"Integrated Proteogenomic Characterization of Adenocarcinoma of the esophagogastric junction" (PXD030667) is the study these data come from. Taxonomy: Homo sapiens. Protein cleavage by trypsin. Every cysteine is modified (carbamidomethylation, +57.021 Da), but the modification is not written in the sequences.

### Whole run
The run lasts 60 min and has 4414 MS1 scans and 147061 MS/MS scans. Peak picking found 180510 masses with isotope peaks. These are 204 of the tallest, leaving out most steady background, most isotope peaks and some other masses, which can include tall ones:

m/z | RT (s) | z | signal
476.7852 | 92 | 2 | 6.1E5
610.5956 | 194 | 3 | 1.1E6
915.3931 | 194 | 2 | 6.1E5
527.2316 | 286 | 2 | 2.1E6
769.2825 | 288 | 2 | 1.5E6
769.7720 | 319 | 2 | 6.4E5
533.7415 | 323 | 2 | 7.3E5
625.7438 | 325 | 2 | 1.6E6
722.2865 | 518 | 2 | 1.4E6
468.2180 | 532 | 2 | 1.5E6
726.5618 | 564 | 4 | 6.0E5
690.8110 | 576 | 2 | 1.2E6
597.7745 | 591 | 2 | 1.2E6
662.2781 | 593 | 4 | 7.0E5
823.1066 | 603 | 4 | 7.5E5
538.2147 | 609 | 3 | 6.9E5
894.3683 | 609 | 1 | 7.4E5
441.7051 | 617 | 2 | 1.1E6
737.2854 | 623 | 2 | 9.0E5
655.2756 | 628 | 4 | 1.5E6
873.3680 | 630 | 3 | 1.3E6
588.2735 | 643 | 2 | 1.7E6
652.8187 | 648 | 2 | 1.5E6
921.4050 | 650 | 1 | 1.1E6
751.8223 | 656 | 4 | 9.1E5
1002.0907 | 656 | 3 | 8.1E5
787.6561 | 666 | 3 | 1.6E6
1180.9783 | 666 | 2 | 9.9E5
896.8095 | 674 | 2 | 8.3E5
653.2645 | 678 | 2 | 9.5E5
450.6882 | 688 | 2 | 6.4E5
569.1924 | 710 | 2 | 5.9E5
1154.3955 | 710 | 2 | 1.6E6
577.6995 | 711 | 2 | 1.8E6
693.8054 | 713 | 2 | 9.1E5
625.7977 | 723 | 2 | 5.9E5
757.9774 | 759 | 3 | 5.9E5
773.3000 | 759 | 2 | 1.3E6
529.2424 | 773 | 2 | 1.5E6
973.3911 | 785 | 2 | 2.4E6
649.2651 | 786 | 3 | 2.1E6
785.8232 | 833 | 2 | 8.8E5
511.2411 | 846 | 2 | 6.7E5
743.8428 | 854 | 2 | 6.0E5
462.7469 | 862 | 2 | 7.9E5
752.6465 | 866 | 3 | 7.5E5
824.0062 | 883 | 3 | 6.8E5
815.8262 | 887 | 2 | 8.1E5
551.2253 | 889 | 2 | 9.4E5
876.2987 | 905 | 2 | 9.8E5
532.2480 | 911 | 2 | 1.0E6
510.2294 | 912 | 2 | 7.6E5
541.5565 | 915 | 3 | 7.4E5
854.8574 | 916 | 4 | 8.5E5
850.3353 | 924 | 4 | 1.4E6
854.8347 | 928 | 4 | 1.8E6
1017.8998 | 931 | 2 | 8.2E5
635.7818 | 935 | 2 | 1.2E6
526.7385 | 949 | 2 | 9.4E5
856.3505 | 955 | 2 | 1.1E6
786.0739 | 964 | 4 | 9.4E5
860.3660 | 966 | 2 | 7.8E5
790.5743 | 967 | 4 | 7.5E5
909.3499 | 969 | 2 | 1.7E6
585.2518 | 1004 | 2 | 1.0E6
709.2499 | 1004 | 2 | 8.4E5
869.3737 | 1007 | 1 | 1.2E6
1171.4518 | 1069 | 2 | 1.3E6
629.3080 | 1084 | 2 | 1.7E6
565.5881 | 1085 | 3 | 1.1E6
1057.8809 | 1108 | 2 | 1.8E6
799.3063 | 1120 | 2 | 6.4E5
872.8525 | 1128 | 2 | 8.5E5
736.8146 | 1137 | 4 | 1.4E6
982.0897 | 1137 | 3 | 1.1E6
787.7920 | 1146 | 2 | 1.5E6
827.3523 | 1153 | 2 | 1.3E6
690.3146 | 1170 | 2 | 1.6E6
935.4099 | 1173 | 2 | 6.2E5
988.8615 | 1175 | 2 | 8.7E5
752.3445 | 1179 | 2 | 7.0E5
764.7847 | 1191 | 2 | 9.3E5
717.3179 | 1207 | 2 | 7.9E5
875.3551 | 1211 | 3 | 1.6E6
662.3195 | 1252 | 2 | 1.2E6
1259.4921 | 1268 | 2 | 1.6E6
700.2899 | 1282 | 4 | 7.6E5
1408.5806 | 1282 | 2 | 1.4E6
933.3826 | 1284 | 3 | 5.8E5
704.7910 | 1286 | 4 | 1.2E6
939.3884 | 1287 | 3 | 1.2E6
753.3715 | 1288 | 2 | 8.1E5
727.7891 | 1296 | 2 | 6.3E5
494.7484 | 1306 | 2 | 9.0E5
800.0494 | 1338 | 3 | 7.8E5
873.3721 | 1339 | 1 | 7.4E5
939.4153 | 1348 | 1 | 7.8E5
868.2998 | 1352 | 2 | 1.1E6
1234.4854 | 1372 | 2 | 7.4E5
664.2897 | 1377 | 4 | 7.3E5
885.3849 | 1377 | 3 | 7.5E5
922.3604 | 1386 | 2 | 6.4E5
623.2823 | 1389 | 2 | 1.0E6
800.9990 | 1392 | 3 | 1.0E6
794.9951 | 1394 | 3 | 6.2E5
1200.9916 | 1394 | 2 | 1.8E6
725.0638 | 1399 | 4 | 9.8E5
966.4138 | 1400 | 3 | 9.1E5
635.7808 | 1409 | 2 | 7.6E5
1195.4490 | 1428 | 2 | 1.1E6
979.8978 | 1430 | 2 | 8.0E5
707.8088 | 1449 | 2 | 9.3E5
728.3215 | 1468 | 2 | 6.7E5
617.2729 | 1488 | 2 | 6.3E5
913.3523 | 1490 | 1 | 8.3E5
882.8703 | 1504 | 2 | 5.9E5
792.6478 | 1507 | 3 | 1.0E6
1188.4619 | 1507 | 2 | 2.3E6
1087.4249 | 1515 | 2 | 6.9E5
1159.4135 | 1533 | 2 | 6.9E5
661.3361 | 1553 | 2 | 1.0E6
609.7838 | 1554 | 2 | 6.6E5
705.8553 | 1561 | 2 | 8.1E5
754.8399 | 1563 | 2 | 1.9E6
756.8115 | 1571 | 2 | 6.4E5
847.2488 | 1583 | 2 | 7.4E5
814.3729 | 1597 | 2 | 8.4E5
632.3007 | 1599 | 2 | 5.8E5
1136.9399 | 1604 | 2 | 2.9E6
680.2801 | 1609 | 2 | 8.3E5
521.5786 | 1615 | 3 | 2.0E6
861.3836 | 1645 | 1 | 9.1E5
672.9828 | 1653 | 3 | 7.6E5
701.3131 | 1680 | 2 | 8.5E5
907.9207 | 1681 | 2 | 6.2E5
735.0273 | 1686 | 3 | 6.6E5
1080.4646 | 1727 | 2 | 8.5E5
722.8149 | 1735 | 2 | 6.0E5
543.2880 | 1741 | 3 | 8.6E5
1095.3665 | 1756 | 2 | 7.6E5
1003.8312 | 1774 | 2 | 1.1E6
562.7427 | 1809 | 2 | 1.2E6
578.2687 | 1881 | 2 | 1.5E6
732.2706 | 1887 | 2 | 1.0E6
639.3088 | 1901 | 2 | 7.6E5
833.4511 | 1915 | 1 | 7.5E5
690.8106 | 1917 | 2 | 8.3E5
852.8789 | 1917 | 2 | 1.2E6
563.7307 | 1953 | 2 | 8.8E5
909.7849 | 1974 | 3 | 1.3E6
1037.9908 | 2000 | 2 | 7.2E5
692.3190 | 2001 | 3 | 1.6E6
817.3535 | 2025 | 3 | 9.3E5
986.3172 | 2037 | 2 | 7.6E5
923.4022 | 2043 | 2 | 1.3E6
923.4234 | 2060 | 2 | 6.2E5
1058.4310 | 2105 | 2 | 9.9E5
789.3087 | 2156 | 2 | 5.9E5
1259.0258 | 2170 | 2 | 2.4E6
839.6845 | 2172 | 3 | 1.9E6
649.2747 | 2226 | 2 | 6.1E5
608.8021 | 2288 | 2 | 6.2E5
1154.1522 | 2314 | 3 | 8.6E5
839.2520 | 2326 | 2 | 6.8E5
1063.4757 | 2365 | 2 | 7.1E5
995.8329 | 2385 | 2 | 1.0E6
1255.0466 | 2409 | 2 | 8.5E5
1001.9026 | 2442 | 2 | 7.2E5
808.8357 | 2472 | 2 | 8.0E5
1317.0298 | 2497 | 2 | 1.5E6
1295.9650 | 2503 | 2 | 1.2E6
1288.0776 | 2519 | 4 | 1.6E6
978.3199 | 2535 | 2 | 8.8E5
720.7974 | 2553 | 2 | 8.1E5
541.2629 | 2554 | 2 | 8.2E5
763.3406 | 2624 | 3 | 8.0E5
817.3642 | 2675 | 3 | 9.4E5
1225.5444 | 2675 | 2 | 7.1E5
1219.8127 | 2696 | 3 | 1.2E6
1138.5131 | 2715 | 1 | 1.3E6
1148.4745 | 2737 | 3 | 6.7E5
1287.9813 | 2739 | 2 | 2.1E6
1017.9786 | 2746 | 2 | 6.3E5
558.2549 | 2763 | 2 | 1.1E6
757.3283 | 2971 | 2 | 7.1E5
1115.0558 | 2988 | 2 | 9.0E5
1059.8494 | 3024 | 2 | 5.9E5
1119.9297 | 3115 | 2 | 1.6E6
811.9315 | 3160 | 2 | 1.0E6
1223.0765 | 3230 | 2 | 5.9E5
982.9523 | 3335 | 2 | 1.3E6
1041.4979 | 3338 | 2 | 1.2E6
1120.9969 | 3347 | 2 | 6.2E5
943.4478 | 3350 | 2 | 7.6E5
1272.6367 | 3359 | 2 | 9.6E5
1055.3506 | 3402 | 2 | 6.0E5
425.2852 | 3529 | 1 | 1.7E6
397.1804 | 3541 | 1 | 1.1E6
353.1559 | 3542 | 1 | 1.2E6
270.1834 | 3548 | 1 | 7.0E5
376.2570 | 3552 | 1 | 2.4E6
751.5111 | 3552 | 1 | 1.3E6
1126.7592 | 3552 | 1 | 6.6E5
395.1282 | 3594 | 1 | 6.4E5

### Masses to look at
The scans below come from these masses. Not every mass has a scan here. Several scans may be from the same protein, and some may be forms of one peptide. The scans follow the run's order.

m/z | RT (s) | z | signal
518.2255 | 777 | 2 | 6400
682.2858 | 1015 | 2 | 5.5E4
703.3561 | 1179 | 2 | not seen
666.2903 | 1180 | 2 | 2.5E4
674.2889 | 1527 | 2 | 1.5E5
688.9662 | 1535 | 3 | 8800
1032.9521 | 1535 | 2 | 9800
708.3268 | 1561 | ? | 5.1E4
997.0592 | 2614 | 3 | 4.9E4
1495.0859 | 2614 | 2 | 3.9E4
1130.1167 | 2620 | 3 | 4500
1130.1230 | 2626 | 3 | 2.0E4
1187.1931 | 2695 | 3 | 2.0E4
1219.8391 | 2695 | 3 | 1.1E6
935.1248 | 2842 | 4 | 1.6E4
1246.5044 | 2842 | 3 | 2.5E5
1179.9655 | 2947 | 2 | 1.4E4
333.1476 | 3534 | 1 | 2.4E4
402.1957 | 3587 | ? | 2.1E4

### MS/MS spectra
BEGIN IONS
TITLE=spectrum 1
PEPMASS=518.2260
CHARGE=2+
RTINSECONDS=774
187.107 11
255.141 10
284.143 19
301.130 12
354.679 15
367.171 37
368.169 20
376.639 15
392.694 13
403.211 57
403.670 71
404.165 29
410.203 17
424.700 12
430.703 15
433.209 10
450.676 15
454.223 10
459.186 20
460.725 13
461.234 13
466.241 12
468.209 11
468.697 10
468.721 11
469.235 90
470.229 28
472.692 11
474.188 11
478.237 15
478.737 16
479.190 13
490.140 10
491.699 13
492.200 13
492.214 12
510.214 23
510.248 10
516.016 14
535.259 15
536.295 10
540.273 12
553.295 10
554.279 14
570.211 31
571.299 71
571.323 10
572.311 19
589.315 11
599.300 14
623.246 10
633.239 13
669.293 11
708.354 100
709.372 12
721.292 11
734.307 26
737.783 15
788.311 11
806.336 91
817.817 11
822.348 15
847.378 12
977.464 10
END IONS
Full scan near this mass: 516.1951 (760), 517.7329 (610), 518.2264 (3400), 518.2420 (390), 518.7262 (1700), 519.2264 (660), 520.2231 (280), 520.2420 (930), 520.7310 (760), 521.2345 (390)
Suggested sequence: TQHVS[Phospho]PMR
Reliability: 0.95
Fragment annotation: 354.68 -> y6-H3PO4 2+, 367.17 -> b3, 403.21 -> y3, 403.67 -> y6 2+, 459.19 -> y7-NH3 2+, 466.24 -> b4, 469.24 -> precursor-H3PO4 2+, 535.26 -> b5-H3PO4, 570.21 -> y4, 571.30 -> y5-H3PO4, 633.24 -> b5, 708.35 -> y6-H3PO4, 806.34 -> y6

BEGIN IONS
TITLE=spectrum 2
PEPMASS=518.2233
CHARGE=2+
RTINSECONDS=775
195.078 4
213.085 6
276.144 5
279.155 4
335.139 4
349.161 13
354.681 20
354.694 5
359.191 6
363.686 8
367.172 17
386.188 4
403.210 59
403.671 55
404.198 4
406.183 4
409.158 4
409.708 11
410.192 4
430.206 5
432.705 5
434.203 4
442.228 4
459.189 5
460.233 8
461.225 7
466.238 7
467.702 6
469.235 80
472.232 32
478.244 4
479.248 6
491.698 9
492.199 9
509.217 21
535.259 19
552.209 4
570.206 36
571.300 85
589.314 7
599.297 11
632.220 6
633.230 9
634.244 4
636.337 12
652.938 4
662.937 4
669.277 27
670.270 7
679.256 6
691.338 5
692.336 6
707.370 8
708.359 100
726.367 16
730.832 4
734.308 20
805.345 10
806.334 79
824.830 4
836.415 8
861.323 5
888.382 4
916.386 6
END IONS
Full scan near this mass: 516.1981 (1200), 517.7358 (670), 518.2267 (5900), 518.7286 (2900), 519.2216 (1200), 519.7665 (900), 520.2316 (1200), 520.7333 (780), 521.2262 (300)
Same precursor as scan 1 and at about the same time. Recurring here: that scan's b3, b4, b5, y3, y4, y6 and y6 2+.
Suggested sequence: TQHVS[Phospho]PMR
Reliability: 0.99
Fragment annotation: 213.09 -> b2-NH3, 335.14 -> y5 2+, 349.16 -> b3-H2O, 354.68 -> y6-H3PO4 2+, 367.17 -> b3, 386.19 -> y3-NH3, 403.21 -> y3, 403.67 -> y6 2+, 459.19 -> y7-NH3 2+, 466.24 -> b4, 467.70 -> y7 2+, 469.24 -> precursor-H3PO4 2+, 472.23 -> y4-H3PO4, 509.22 -> precursor-H2O 2+, 535.26 -> b5-H3PO4, 570.21 -> y4, 571.30 -> y5-H3PO4, 633.23 -> b5, 669.28 -> y5, 708.36 -> y6-H3PO4, 806.33 -> y6, 836.42 -> y7-H3PO4, 861.32 -> b7, 916.39 -> y7-H2O

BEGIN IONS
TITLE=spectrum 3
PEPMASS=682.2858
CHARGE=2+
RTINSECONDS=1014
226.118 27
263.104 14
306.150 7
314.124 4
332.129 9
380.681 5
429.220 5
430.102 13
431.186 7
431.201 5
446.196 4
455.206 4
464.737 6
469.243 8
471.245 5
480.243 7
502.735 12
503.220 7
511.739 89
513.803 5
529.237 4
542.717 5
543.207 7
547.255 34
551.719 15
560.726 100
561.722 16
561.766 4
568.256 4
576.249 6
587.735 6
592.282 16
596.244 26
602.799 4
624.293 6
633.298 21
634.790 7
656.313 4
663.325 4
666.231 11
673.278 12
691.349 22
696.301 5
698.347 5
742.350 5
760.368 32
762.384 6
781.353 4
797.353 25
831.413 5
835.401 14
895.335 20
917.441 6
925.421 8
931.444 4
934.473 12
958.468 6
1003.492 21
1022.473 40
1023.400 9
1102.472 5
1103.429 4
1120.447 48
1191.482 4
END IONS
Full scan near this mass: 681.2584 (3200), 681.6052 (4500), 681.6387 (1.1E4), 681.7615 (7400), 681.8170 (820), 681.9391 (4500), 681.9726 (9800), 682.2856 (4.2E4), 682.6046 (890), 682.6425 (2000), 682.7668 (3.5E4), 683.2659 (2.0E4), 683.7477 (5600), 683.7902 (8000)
Suggested sequence: ATAPQTQHVS[Phospho]PM[Oxidation]
Reliability: 0.98
Fragment annotation: 226.12 -> b3-H2O, 263.10 -> y2, 332.13 -> y3-H3PO4, 430.10 -> y3, 469.24 -> b5, 511.74 -> y9-H3PO4 2+, 547.26 -> y10-H3PO4 2+, 551.72 -> y9-H2O 2+, 560.73 -> y9 2+, 568.26 -> y5-H3PO4, 587.74 -> y10-NH3 2+, 592.28 -> int. PQTQH, 596.24 -> y10 2+, 633.30 -> precursor-H3PO4 2+, 666.23 -> y5, 673.28 -> precursor-H2O 2+, 691.35 -> int. PQTQHV, 698.35 -> b7, 797.35 -> y7-H3PO4, 835.40 -> b8, 895.34 -> y7, 917.44 -> b9-NH3, 925.42 -> y8-H3PO4, 934.47 -> b9, 1003.49 -> b10-H3PO4, 1022.47 -> y9-H3PO4, 1023.40 -> y8, 1103.43 -> y9-NH3, 1120.45 -> y9, 1191.48 -> y10

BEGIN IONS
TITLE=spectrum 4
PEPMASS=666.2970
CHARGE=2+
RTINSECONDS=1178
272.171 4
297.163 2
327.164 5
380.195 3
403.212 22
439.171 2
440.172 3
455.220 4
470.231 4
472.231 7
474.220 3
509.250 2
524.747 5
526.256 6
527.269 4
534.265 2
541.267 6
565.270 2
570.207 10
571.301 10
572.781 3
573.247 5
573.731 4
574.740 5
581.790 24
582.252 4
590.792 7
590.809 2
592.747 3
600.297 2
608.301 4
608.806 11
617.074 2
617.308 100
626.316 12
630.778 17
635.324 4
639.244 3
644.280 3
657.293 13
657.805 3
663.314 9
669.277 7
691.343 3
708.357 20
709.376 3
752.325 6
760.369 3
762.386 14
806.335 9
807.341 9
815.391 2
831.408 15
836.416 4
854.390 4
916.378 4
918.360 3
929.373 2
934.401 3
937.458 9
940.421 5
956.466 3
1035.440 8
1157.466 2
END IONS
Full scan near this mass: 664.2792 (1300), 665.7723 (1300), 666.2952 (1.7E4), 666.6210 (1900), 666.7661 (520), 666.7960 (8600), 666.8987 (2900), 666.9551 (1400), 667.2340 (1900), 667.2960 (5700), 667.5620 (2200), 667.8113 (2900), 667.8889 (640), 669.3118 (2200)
Relative to scan 1, the neutral mass is about 296.14 Da heavier. Shared peaks include that scan's y3, y4 and y6. Moved by the same mass: scan 1's b3 to 663.31 (b6 here), b4 to 762.39 (b7 here), b5 to 929.37 (b8 here).
Suggested sequence: APQTQHVS[Phospho]PMR
Reliability: 0.99
Fragment annotation: 327.16 -> int. PQT, 380.20 -> b4-H2O, 403.21 -> y3, 455.22 -> int. PQTQ, 472.23 -> y4-H3PO4, 526.26 -> b5, 570.21 -> y4, 571.30 -> y5-H3PO4, 573.25 -> y9-H2O 2+, 573.73 -> y9-NH3 2+, 581.79 -> y10-H3PO4 2+, 582.25 -> y9 2+, 617.31 -> precursor-H3PO4 2+, 630.78 -> y10 2+, 635.32 -> a6, 657.29 -> precursor-H2O 2+, 663.31 -> b6, 669.28 -> y5, 708.36 -> y6-H3PO4, 762.39 -> b7, 806.34 -> y6, 807.34 -> y6 M+1, 831.41 -> b8-H3PO4, 836.42 -> y7-H3PO4, 916.38 -> y7-H2O, 929.37 -> b8, 934.40 -> y7, 937.46 -> y8-H3PO4, 1035.44 -> y8, 1157.47 -> b10

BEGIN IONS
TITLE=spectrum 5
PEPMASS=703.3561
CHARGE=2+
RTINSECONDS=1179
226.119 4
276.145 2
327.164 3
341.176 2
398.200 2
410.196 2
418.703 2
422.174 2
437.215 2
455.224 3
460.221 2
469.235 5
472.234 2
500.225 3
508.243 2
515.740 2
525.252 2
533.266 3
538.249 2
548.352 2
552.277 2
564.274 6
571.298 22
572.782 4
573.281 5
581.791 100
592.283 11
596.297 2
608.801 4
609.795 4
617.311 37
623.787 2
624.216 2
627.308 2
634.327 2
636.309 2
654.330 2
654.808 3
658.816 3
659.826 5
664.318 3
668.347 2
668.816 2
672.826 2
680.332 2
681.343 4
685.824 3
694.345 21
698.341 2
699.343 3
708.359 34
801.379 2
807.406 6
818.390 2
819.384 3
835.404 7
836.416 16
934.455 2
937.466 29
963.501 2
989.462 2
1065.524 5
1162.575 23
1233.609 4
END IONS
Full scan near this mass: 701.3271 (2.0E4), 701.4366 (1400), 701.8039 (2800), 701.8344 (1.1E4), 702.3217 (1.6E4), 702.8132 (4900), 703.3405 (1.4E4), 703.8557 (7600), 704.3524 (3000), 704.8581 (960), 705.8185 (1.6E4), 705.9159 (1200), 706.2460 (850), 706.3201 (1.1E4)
Compared with scan 3, the neutral mass is about 42.14 Da heavier. Recurring here: scan 3's b5, b7 and b8. Shifted by that mass: that scan's y3 to 472.23 (y4 here), y5 to 708.36 (y6 here), y7 to 937.47 (y8 here), y8 to 1065.52 (y9 here), y9 to 1162.58 (y10 here).
Suggested sequence: ATAPQTQHVS[Dehydrated]PMR
Reliability: 0.85
Fragment annotation: 226.12 -> b3-H2O, 327.16 -> int. PQT, 341.18 -> b4, 398.20 -> int. TAPQ, 410.20 -> y7-NH3 2+, 455.22 -> int. PQTQ, 469.24 -> b5, 472.23 -> y4, 533.27 -> y9 2+, 552.28 -> b6-H2O, 571.30 -> y5, 572.78 -> y10-H2O 2+, 573.28 -> y10-NH3 2+, 581.79 -> y10 2+, 592.28 -> int. PQTQH, 608.80 -> y11-NH3 2+, 617.31 -> y11 2+, 680.33 -> b7-H2O, 694.35 -> precursor-H2O 2+, 698.34 -> b7, 708.36 -> y6, 807.41 -> a8, 819.38 -> y7-NH3, 835.40 -> b8, 836.42 -> y7, 937.47 -> y8, 1065.52 -> y9, 1162.58 -> y10, 1233.61 -> y11

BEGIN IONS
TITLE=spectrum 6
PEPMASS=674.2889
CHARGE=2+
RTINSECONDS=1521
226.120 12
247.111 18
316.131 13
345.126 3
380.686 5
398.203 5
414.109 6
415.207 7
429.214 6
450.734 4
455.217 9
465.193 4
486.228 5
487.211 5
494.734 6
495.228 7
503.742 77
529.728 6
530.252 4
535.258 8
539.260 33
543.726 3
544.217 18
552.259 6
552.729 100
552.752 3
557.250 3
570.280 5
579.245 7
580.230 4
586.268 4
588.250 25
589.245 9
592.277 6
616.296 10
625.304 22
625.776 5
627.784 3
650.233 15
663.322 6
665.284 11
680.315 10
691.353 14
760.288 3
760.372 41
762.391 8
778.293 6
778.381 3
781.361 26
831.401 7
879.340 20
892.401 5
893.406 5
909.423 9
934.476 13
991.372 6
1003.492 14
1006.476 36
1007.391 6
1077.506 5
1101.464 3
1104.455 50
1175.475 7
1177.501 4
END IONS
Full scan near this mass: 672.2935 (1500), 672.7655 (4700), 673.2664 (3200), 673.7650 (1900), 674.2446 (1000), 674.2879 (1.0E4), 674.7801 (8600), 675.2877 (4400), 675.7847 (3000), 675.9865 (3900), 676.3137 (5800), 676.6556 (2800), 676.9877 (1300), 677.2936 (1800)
Compared with scan 3, the neutral mass is about 15.99 Da lighter. Shared peaks include scan 3's b9. Shifted by that mass: scan 3's y2 to 247.11, y3 to 414.11, y5 to 650.23, y7 to 879.34, y8 to 1007.39.
Suggested sequence: ATAPQTQHVS[Phospho]PM
Reliability: 0.99
Fragment annotation: 226.12 -> b3-H2O, 247.11 -> y2, 316.13 -> y3-H3PO4, 398.20 -> int. TAPQ, 414.11 -> y3, 415.21 -> y4-H3PO4, 455.22 -> y8-H3PO4 2+, 495.23 -> int. QTQH, 503.74 -> y9-H3PO4 2+, 539.26 -> y10-H3PO4 2+, 543.73 -> y9-H2O 2+, 544.22 -> y9-NH3 2+, 552.26 -> y5-H3PO4, 552.73 -> y9 2+, 570.28 -> b6, 579.25 -> y10-H2O 2+, 588.25 -> y10 2+, 625.30 -> precursor-H3PO4 2+, 650.23 -> y5, 665.28 -> precursor-H2O 2+, 680.32 -> y6-H3PO4, 691.35 -> int. PQTQHV, 760.29 -> y6-H2O, 778.29 -> y6, 781.36 -> y7-H3PO4, 879.34 -> y7, 909.42 -> y8-H3PO4, 934.48 -> b9, 1003.49 -> b10-H3PO4, 1006.48 -> y9-H3PO4, 1007.39 -> y8, 1077.51 -> y10-H3PO4, 1101.46 -> b10, 1104.46 -> y9, 1175.48 -> y10

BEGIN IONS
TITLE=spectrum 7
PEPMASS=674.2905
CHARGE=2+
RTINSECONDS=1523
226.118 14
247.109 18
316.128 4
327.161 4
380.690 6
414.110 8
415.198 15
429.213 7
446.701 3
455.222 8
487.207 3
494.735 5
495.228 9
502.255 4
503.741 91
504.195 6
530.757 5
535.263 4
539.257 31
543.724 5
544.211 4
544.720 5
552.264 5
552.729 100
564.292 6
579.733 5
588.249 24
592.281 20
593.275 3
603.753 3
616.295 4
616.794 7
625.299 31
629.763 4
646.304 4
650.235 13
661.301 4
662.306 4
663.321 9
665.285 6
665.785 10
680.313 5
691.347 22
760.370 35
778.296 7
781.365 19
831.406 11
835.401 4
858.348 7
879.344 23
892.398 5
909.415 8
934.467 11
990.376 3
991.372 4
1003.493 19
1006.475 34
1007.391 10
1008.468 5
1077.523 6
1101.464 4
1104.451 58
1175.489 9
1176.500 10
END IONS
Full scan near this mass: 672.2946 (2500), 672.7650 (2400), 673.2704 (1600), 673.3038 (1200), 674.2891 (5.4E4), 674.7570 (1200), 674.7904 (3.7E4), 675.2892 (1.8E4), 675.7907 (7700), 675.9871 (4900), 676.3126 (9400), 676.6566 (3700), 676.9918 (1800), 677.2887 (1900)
The same precursor as scan 6 and at about the same time. Recurring here: that scan's y5, y6, y7, y8, y9, y9 2+, y10 and y10 2+.
Suggested sequence: ATAPQTQHVS[Phospho]PM
Reliability: 0.99
Fragment annotation: 226.12 -> b3-H2O, 247.11 -> y2, 316.13 -> y3-H3PO4, 414.11 -> y3, 415.20 -> y4-H3PO4, 455.22 -> y8-H3PO4 2+, 495.23 -> int. QTQH, 502.26 -> b10-H3PO4 2+, 503.74 -> y9-H3PO4 2+, 504.20 -> y8 2+, 539.26 -> y10-H3PO4 2+, 543.72 -> y9-H2O 2+, 544.21 -> y9-NH3 2+, 552.26 -> y5-H3PO4, 552.73 -> y9 2+, 579.73 -> y10-NH3 2+, 588.25 -> y10 2+, 592.28 -> int. PQTQH, 625.30 -> precursor-H3PO4 2+, 629.76 -> y11-H2O 2+, 650.24 -> y5, 665.29 -> precursor-H2O 2+, 665.79 -> precursor-NH3 2+, 680.31 -> y6-H3PO4, 691.35 -> int. PQTQHV, 778.30 -> y6, 781.37 -> y7-H3PO4, 835.40 -> b8, 879.34 -> y7, 909.42 -> y8-H3PO4, 934.47 -> b9, 990.38 -> y8-NH3, 991.37 -> y8-NH3 M+1, 1003.49 -> b10-H3PO4, 1006.48 -> y9-H3PO4, 1007.39 -> y8, 1077.52 -> y10-H3PO4, 1101.46 -> b10, 1104.45 -> y9, 1175.49 -> y10, 1176.50 -> y10 M+1

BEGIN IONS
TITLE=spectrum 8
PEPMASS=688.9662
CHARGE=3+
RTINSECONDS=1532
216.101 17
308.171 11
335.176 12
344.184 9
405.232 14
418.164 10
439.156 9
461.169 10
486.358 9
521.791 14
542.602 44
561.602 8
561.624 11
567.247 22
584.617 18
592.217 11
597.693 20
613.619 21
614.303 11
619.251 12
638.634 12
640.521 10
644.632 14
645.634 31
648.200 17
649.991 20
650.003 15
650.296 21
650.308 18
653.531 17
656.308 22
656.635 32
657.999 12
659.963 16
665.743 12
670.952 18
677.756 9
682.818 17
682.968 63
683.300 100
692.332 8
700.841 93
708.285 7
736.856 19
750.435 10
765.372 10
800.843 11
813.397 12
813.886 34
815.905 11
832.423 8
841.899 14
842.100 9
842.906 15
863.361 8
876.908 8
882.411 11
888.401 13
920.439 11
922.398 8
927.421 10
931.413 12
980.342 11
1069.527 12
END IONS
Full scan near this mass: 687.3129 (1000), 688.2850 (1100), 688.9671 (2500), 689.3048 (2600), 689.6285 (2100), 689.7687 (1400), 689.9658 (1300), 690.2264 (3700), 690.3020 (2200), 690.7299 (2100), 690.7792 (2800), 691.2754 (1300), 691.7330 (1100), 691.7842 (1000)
Suggested sequence: QSS[Phospho]GPGASSGTSGDHGELVVR
Reliability: 0.50
Other possibilities: QS[Phospho]SGPGASSGTSGDHGELVVR (0.35)
Fragment annotation (first sequence): 216.10 -> b2, 405.23 -> y7 2+, 439.16 -> int. DHGE, 567.25 -> b7-H3PO4, 648.20 -> b7-NH3, 656.31 -> precursor-H3PO4 3+, 682.97 -> precursor-H2O 3+, 683.30 -> precursor-NH3 3+, 692.33 -> y14-NH3 2+, 700.84 -> y14 2+, 813.40 -> y17 2+, 841.90 -> y18 2+, 980.34 -> b11-NH3

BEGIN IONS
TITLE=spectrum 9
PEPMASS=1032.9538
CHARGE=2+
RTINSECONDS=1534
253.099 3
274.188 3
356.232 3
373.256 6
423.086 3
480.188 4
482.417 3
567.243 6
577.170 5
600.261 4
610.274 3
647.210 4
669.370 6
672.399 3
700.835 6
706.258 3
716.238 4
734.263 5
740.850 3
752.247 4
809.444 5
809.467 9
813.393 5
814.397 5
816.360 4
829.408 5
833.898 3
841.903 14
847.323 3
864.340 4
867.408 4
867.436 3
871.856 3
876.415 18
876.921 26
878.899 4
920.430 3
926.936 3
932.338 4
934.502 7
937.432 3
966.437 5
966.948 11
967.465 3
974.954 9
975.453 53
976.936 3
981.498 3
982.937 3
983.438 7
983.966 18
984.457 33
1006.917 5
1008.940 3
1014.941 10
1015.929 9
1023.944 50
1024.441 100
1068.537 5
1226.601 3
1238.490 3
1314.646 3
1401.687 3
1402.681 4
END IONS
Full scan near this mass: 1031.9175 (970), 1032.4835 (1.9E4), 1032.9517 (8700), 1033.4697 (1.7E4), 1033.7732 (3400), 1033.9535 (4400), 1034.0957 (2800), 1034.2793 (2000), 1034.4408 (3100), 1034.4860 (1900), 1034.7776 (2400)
Suggested sequence: QSS[Phospho]GPGASSGTSGDHGELVVR
Reliability: 0.90
Other possibilities: QS[Phospho]SGPGASSGTSGDHGELVVR (0.05)
Fragment annotation (first sequence): 274.19 -> y2, 356.23 -> y3-NH3, 373.26 -> y3, 423.09 -> b4-NH3, 567.24 -> b7-H3PO4, 577.17 -> b6-NH3, 647.21 -> b7-H2O, 672.40 -> y6, 700.84 -> y14 2+, 752.25 -> b8, 809.47 -> y7, 813.39 -> y17 2+, 841.90 -> y18 2+, 876.42 -> y19-H3PO4 2+, 876.92 -> y19-H3PO4 2+ M+1, 981.50 -> y9, 983.97 -> precursor-H3PO4 2+, 1023.94 -> precursor-H2O 2+, 1024.44 -> precursor-NH3 2+, 1068.54 -> y10, 1226.60 -> y12

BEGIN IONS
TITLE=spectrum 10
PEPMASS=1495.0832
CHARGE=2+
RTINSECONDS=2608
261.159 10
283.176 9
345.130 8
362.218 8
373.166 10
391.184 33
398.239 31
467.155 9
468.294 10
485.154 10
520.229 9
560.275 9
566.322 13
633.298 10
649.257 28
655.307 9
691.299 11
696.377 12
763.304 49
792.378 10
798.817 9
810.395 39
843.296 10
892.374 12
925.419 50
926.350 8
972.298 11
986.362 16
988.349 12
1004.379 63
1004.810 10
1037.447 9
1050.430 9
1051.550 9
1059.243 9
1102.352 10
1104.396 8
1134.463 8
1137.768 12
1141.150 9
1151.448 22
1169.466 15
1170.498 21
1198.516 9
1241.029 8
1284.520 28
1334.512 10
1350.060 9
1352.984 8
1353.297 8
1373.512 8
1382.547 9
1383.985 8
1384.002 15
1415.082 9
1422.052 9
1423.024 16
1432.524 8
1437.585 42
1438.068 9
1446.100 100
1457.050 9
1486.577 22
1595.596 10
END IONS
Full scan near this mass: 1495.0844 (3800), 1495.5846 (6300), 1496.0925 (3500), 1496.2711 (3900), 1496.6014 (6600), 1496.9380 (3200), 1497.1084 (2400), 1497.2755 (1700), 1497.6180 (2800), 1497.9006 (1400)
Suggested sequence: KPATPAEDDEDDDIDLFGS[Phospho]DNEEEDK
Reliability: 0.90
Fragment annotation: 261.16 -> int. LF, 373.17 -> y3-H2O, 391.18 -> y3, 398.24 -> b4, 520.23 -> y4, 566.32 -> b6, 649.26 -> y5, 763.30 -> y6, 792.38 -> b8-H2O, 810.40 -> b8, 925.42 -> b9, 1004.38 -> y9-H3PO4, 1037.45 -> b10-NH3, 1102.35 -> y9, 1151.45 -> y10-H3PO4, 1284.52 -> b12, 1373.51 -> y24-H2O 2+, 1422.05 -> b25 2+, 1446.10 -> precursor-H3PO4 2+, 1486.58 -> precursor-NH3 2+

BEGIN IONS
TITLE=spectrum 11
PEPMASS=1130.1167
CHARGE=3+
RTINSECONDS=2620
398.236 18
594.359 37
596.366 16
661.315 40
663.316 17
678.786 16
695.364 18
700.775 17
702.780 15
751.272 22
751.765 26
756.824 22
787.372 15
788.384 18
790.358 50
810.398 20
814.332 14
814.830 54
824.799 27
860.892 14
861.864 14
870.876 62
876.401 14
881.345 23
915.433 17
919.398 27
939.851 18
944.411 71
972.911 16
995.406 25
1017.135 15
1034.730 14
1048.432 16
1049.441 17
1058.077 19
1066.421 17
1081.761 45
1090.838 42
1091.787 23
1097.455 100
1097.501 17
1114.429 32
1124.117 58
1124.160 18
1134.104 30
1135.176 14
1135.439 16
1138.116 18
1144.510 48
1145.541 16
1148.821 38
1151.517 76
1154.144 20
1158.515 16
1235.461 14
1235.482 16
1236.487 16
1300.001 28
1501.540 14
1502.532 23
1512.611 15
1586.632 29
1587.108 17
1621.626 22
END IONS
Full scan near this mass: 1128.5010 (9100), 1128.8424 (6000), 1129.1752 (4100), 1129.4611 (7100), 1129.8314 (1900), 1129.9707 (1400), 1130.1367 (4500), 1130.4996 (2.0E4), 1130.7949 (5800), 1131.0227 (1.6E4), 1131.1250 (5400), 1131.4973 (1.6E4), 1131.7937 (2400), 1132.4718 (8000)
Relative to scan 10, the neutral mass is about 399.18 Da heavier. Shared peaks include that scan's b4 and b8. Moved by the same mass, divided by the ion's charge: that scan's b25 2+ to 1621.63 (b29 2+ here), y3 to 790.36 (y7 here), y4 to 919.40 (y8 here), y5 to 1048.43 (y9 here), y9 to 1501.54 (y13 here).
Suggested sequence: KPATPAEDDEDDDIDLFGS[Phospho]DNEEEDKEAAQ
Reliability: 0.90
Fragment annotation: 398.24 -> b4, 661.32 -> y6, 695.36 -> b7, 751.27 -> y13 2+, 756.82 -> b14 2+, 790.36 -> y7, 810.40 -> b8, 814.33 -> b15 2+, 824.80 -> y14 2+, 861.86 -> b16-H2O 2+, 870.88 -> b16 2+, 881.35 -> y15 2+, 919.40 -> y8, 944.41 -> b17 2+, 972.91 -> b18 2+, 995.41 -> y17 2+, 1048.43 -> y9, 1049.44 -> y9 M+1, 1097.46 -> precursor-H3PO4 3+, 1124.12 -> precursor-H2O 3+, 1235.48 -> b22 2+, 1300.00 -> b23 2+, 1501.54 -> y13, 1502.53 -> y13 M+1, 1512.61 -> b14, 1621.63 -> b29 2+

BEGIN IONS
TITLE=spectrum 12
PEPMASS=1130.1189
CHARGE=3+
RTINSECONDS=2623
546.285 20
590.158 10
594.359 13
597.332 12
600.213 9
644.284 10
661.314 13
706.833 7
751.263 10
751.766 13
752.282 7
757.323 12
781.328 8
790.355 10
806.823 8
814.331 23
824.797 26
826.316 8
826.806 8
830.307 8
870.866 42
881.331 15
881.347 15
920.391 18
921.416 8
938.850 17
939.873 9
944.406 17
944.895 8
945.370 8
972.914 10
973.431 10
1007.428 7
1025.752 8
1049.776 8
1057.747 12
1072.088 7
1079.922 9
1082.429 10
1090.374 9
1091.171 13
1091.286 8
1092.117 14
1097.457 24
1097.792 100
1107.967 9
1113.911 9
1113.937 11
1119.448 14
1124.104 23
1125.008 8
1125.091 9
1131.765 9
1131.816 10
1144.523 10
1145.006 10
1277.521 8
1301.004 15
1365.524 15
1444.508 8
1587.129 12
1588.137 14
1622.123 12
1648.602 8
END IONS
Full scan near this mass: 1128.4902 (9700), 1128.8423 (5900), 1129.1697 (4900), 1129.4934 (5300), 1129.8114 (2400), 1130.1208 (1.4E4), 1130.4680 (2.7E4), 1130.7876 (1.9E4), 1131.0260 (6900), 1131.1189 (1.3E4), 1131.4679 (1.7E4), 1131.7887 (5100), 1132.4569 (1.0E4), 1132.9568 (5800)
Same precursor as scan 11 and at about the same time. The peaks in common include that scan's b16 2+, b17 2+, b18 2+, y6, y7, y13 2+, y14 2+ and y15 2+.
Suggested sequence: KPATPAEDDEDDDIDLFGS[Phospho]DNEEEDKEAAQ
Reliability: 0.90
Fragment annotation: 546.29 -> y5, 644.28 -> y6-NH3, 661.31 -> y6, 751.26 -> y13 2+, 751.77 -> y13 2+ M+1, 790.36 -> y7, 814.33 -> b15 2+, 824.80 -> y14 2+, 870.87 -> b16 2+, 881.35 -> y15 2+, 938.85 -> y16 2+, 944.41 -> b17 2+, 972.91 -> b18 2+, 1007.43 -> b19-H3PO4 2+, 1097.46 -> precursor-H3PO4 3+, 1113.94 -> b20 2+, 1124.10 -> precursor-H2O 3+, 1277.52 -> y11, 1444.51 -> y12, 1622.12 -> y29-NH3 2+, 1648.60 -> y14

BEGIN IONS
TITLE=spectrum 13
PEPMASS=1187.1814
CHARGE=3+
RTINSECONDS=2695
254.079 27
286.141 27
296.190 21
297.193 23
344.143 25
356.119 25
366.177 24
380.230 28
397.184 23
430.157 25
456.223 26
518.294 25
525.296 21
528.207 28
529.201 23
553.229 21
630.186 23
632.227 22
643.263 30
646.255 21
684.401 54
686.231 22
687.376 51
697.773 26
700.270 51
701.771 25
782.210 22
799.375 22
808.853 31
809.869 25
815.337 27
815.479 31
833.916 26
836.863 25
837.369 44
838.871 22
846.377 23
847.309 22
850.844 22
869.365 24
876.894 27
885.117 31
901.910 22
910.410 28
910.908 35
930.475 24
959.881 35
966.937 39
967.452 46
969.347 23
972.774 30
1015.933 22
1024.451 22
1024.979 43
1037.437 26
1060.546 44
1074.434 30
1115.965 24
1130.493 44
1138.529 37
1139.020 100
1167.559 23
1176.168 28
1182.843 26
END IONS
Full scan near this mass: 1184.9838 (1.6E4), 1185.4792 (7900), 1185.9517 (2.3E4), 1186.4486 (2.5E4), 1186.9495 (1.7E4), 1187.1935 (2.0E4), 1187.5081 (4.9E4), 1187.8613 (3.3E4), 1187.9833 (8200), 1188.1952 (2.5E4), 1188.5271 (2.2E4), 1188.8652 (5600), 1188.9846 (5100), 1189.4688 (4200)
Suggested sequence: not identified

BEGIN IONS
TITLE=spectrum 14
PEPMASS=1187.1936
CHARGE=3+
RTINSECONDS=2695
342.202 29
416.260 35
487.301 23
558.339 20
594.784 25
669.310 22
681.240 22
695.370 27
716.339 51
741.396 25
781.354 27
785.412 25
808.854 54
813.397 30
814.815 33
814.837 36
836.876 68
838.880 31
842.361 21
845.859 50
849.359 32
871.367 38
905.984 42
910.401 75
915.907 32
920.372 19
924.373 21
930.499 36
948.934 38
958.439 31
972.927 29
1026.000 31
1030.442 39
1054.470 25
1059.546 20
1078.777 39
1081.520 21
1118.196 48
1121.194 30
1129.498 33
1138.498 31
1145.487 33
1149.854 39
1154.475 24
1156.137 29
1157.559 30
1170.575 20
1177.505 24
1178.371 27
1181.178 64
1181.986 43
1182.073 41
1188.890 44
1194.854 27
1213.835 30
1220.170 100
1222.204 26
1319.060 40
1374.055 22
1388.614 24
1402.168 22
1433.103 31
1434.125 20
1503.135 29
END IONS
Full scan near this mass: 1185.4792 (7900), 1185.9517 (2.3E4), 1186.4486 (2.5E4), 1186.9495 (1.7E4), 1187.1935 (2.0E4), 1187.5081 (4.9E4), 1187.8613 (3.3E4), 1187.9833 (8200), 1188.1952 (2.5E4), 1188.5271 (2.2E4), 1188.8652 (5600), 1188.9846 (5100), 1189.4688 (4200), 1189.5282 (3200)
Suggested sequence: KPATPAEDDEDDDIDLFGS[Dehydrated]DNEEEDKEAAQLR
Reliability: 0.25
Other possibilities: KPATPAEDDEDDDIDLFGSD[Dehydrated]NEEEDKEAAQLR (0.05)
Fragment annotation (first sequence): 342.20 -> int. IDL, 416.26 -> y3, 487.30 -> y4, 558.34 -> y5, 695.37 -> b7, 716.34 -> y12 2+, 836.88 -> y15 2+, 910.40 -> y16 2+, 930.50 -> y8, 958.44 -> y17-NH3 2+, 972.93 -> b18 2+, 1054.47 -> b10, 1059.55 -> y9, 1129.50 -> y20-H2O 2+, 1138.50 -> y20 2+, 1170.58 -> y10-H2O, 1177.51 -> b22-H2O 2+, 1181.18 -> precursor-H2O 3+, 1433.10 -> y25 2+

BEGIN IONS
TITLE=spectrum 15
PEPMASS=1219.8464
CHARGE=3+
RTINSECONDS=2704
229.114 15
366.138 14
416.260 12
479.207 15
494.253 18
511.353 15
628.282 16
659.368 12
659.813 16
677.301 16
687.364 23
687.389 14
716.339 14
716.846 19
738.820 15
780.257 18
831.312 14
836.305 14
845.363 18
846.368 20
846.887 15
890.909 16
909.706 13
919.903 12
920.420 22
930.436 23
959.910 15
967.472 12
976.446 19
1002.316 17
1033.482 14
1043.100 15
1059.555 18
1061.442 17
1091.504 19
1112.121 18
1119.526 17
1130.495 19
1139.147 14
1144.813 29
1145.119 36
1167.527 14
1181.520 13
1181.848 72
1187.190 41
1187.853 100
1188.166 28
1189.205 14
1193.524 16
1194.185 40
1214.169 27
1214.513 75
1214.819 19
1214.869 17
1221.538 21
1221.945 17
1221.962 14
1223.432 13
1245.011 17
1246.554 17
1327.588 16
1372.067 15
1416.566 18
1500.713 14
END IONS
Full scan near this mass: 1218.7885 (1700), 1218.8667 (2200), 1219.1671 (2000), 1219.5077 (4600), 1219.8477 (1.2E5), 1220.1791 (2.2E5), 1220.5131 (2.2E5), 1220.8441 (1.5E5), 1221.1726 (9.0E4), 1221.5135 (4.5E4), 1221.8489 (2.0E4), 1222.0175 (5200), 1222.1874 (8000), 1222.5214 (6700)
Suggested sequence: KPAT[Phospho]PAEDDEDDDIDLFGSDNEEEDKEAAQLR
Reliability: 0.60
Fragment annotation: 416.26 -> y3, 628.28 -> b6-H2O, 687.39 -> y6, 716.34 -> y12 2+, 716.85 -> y12 2+ M+1, 967.47 -> y17-NH3 2+, 1033.48 -> y18 2+, 1059.56 -> y9, 1144.81 -> y30 3+, 1187.19 -> precursor-H3PO4 3+, 1214.17 -> precursor-NH3 3+, 1214.51 -> precursor-NH3 3+ M+1

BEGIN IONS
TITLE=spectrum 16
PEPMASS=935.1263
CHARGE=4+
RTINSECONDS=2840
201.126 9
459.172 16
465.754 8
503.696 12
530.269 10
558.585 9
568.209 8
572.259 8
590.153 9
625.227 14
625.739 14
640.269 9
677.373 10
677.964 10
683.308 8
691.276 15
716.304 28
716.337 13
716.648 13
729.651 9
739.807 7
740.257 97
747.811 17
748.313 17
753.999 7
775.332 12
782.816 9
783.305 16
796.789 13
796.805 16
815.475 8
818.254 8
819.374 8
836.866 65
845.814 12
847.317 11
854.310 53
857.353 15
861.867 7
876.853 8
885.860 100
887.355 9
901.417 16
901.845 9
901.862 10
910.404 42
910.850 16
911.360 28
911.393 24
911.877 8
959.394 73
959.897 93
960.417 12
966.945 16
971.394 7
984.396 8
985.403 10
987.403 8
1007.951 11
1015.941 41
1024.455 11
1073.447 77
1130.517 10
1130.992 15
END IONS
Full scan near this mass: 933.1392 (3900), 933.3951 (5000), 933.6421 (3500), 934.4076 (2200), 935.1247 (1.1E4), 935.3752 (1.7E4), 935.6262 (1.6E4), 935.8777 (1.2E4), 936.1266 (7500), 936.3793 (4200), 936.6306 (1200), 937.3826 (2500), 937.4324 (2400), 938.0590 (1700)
Suggested sequence: KPAT[Phospho]PAEDDEDDDIDLFGS[Phospho]DNEEEDKEAAQLR
Reliability: 0.85
Fragment annotation: 459.17 -> int. DDDI, 465.75 -> y8 2+, 530.27 -> y9 2+, 625.23 -> b11 2+, 677.37 -> b7-H3PO4, 691.28 -> b13-H3PO4 2+, 716.34 -> y12 2+, 740.26 -> b13 2+, 747.81 -> b14-H3PO4 2+, 748.31 -> b14-H3PO4 2+ M+1, 775.33 -> b7, 796.81 -> b14 2+, 815.48 -> y7, 836.87 -> y15-H3PO4 2+, 845.81 -> b15-NH3 2+, 854.31 -> b15 2+, 857.35 -> y14 2+, 861.87 -> b16-H3PO4 2+, 876.85 -> y15-H2O 2+, 885.86 -> y15 2+, 901.86 -> b16-H2O 2+, 910.40 -> y16-H3PO4 2+, 910.85 -> b16 2+, 911.36 -> b16 2+ M+1, 959.39 -> y16 2+, 959.90 -> y16 2+ M+1, 966.95 -> y17-H3PO4 2+, 984.40 -> b17 2+, 1015.94 -> y17 2+, 1024.46 -> y18-H3PO4 2+, 1073.45 -> y18 2+

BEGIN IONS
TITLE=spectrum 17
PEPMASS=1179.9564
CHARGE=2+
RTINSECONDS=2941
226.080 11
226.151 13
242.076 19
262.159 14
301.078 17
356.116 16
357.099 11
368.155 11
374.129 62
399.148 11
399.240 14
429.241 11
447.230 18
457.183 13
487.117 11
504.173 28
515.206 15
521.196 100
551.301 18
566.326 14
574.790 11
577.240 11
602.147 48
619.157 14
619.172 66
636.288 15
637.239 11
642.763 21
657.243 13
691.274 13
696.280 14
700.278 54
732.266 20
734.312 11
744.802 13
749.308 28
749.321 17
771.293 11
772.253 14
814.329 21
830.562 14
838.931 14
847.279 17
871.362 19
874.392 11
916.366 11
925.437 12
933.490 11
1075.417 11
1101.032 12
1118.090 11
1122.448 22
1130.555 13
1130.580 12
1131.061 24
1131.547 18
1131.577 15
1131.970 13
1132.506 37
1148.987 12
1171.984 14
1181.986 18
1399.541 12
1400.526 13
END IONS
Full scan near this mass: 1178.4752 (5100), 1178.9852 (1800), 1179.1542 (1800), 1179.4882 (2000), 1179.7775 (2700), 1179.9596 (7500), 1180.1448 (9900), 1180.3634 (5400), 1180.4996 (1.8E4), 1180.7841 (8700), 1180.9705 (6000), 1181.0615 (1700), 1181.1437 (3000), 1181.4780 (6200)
Suggested sequence: KPATPAEDDEDDDIDLFGS[Phospho]DN
Reliability: 0.90
Fragment annotation: 226.15 -> b2, 374.13 -> y4-H3PO4, 487.12 -> int. FGS[Phospho]D, 521.20 -> y5-H3PO4, 566.33 -> b6, 602.15 -> y5-NH3, 619.17 -> y5, 642.76 -> b12 2+, 691.27 -> b13-H2O 2+, 700.28 -> b13 2+, 732.27 -> y6, 749.31 -> y7-H3PO4, 814.33 -> b15 2+, 847.28 -> y7, 925.44 -> b9, 1399.54 -> b13

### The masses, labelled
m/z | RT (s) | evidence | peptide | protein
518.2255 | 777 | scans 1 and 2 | TQHVS[Phospho]PMR | EEF1D
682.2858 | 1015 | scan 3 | ATAPQTQHVS[Phospho]PM[Oxidation] | EEF1D
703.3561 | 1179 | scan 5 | ATAPQTQHVS[Dehydrated]PMR | EEF1D
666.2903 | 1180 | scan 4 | APQTQHVS[Phospho]PMR | EEF1D
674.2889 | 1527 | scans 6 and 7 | ATAPQTQHVS[Phospho]PM | EEF1D
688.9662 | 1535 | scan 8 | QSS[Phospho]GPGASSGTSGDHGELVVR (site uncertain) | a variant or close relative of EEF1D
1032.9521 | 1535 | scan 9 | QSS[Phospho]GPGASSGTSGDHGELVVR (site uncertain) | a variant or close relative of EEF1D
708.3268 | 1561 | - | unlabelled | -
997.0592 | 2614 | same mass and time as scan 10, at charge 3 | KPATPAEDDEDDDIDLFGS[Phospho]DNEEEDK | EEF1D
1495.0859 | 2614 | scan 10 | KPATPAEDDEDDDIDLFGS[Phospho]DNEEEDK | EEF1D
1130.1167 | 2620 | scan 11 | KPATPAEDDEDDDIDLFGS[Phospho]DNEEEDKEAAQ | EEF1D
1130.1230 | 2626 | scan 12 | KPATPAEDDEDDDIDLFGS[Phospho]DNEEEDKEAAQ | EEF1D
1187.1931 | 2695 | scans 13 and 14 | KPATPAEDDEDDDIDLFGS[Dehydrated]DNEEEDKEAAQLR (only a guess) | EEF1D, if the peptide is right
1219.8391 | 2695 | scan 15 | KPAT[Phospho]PAEDDEDDDIDLFGSDNEEEDKEAAQLR (uncertain) | EEF1D, if the peptide is right
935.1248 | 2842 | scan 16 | KPAT[Phospho]PAEDDEDDDIDLFGS[Phospho]DNEEEDKEAAQLR | EEF1D
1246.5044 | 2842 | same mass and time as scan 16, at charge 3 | KPAT[Phospho]PAEDDEDDDIDLFGS[Phospho]DNEEEDKEAAQLR | EEF1D
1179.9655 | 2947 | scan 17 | KPATPAEDDEDDDIDLFGS[Phospho]DN | EEF1D
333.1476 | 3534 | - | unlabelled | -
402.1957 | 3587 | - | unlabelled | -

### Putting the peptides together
- Scans 1, 2, 3, 4, 5, 6, 7, 8, 9, 10, 11, 12, 16 and 17: 9 peptides of Elongation factor 1-delta (EEF1D, P29692) or of its close relatives. Scans 14 and 15 may belong here too.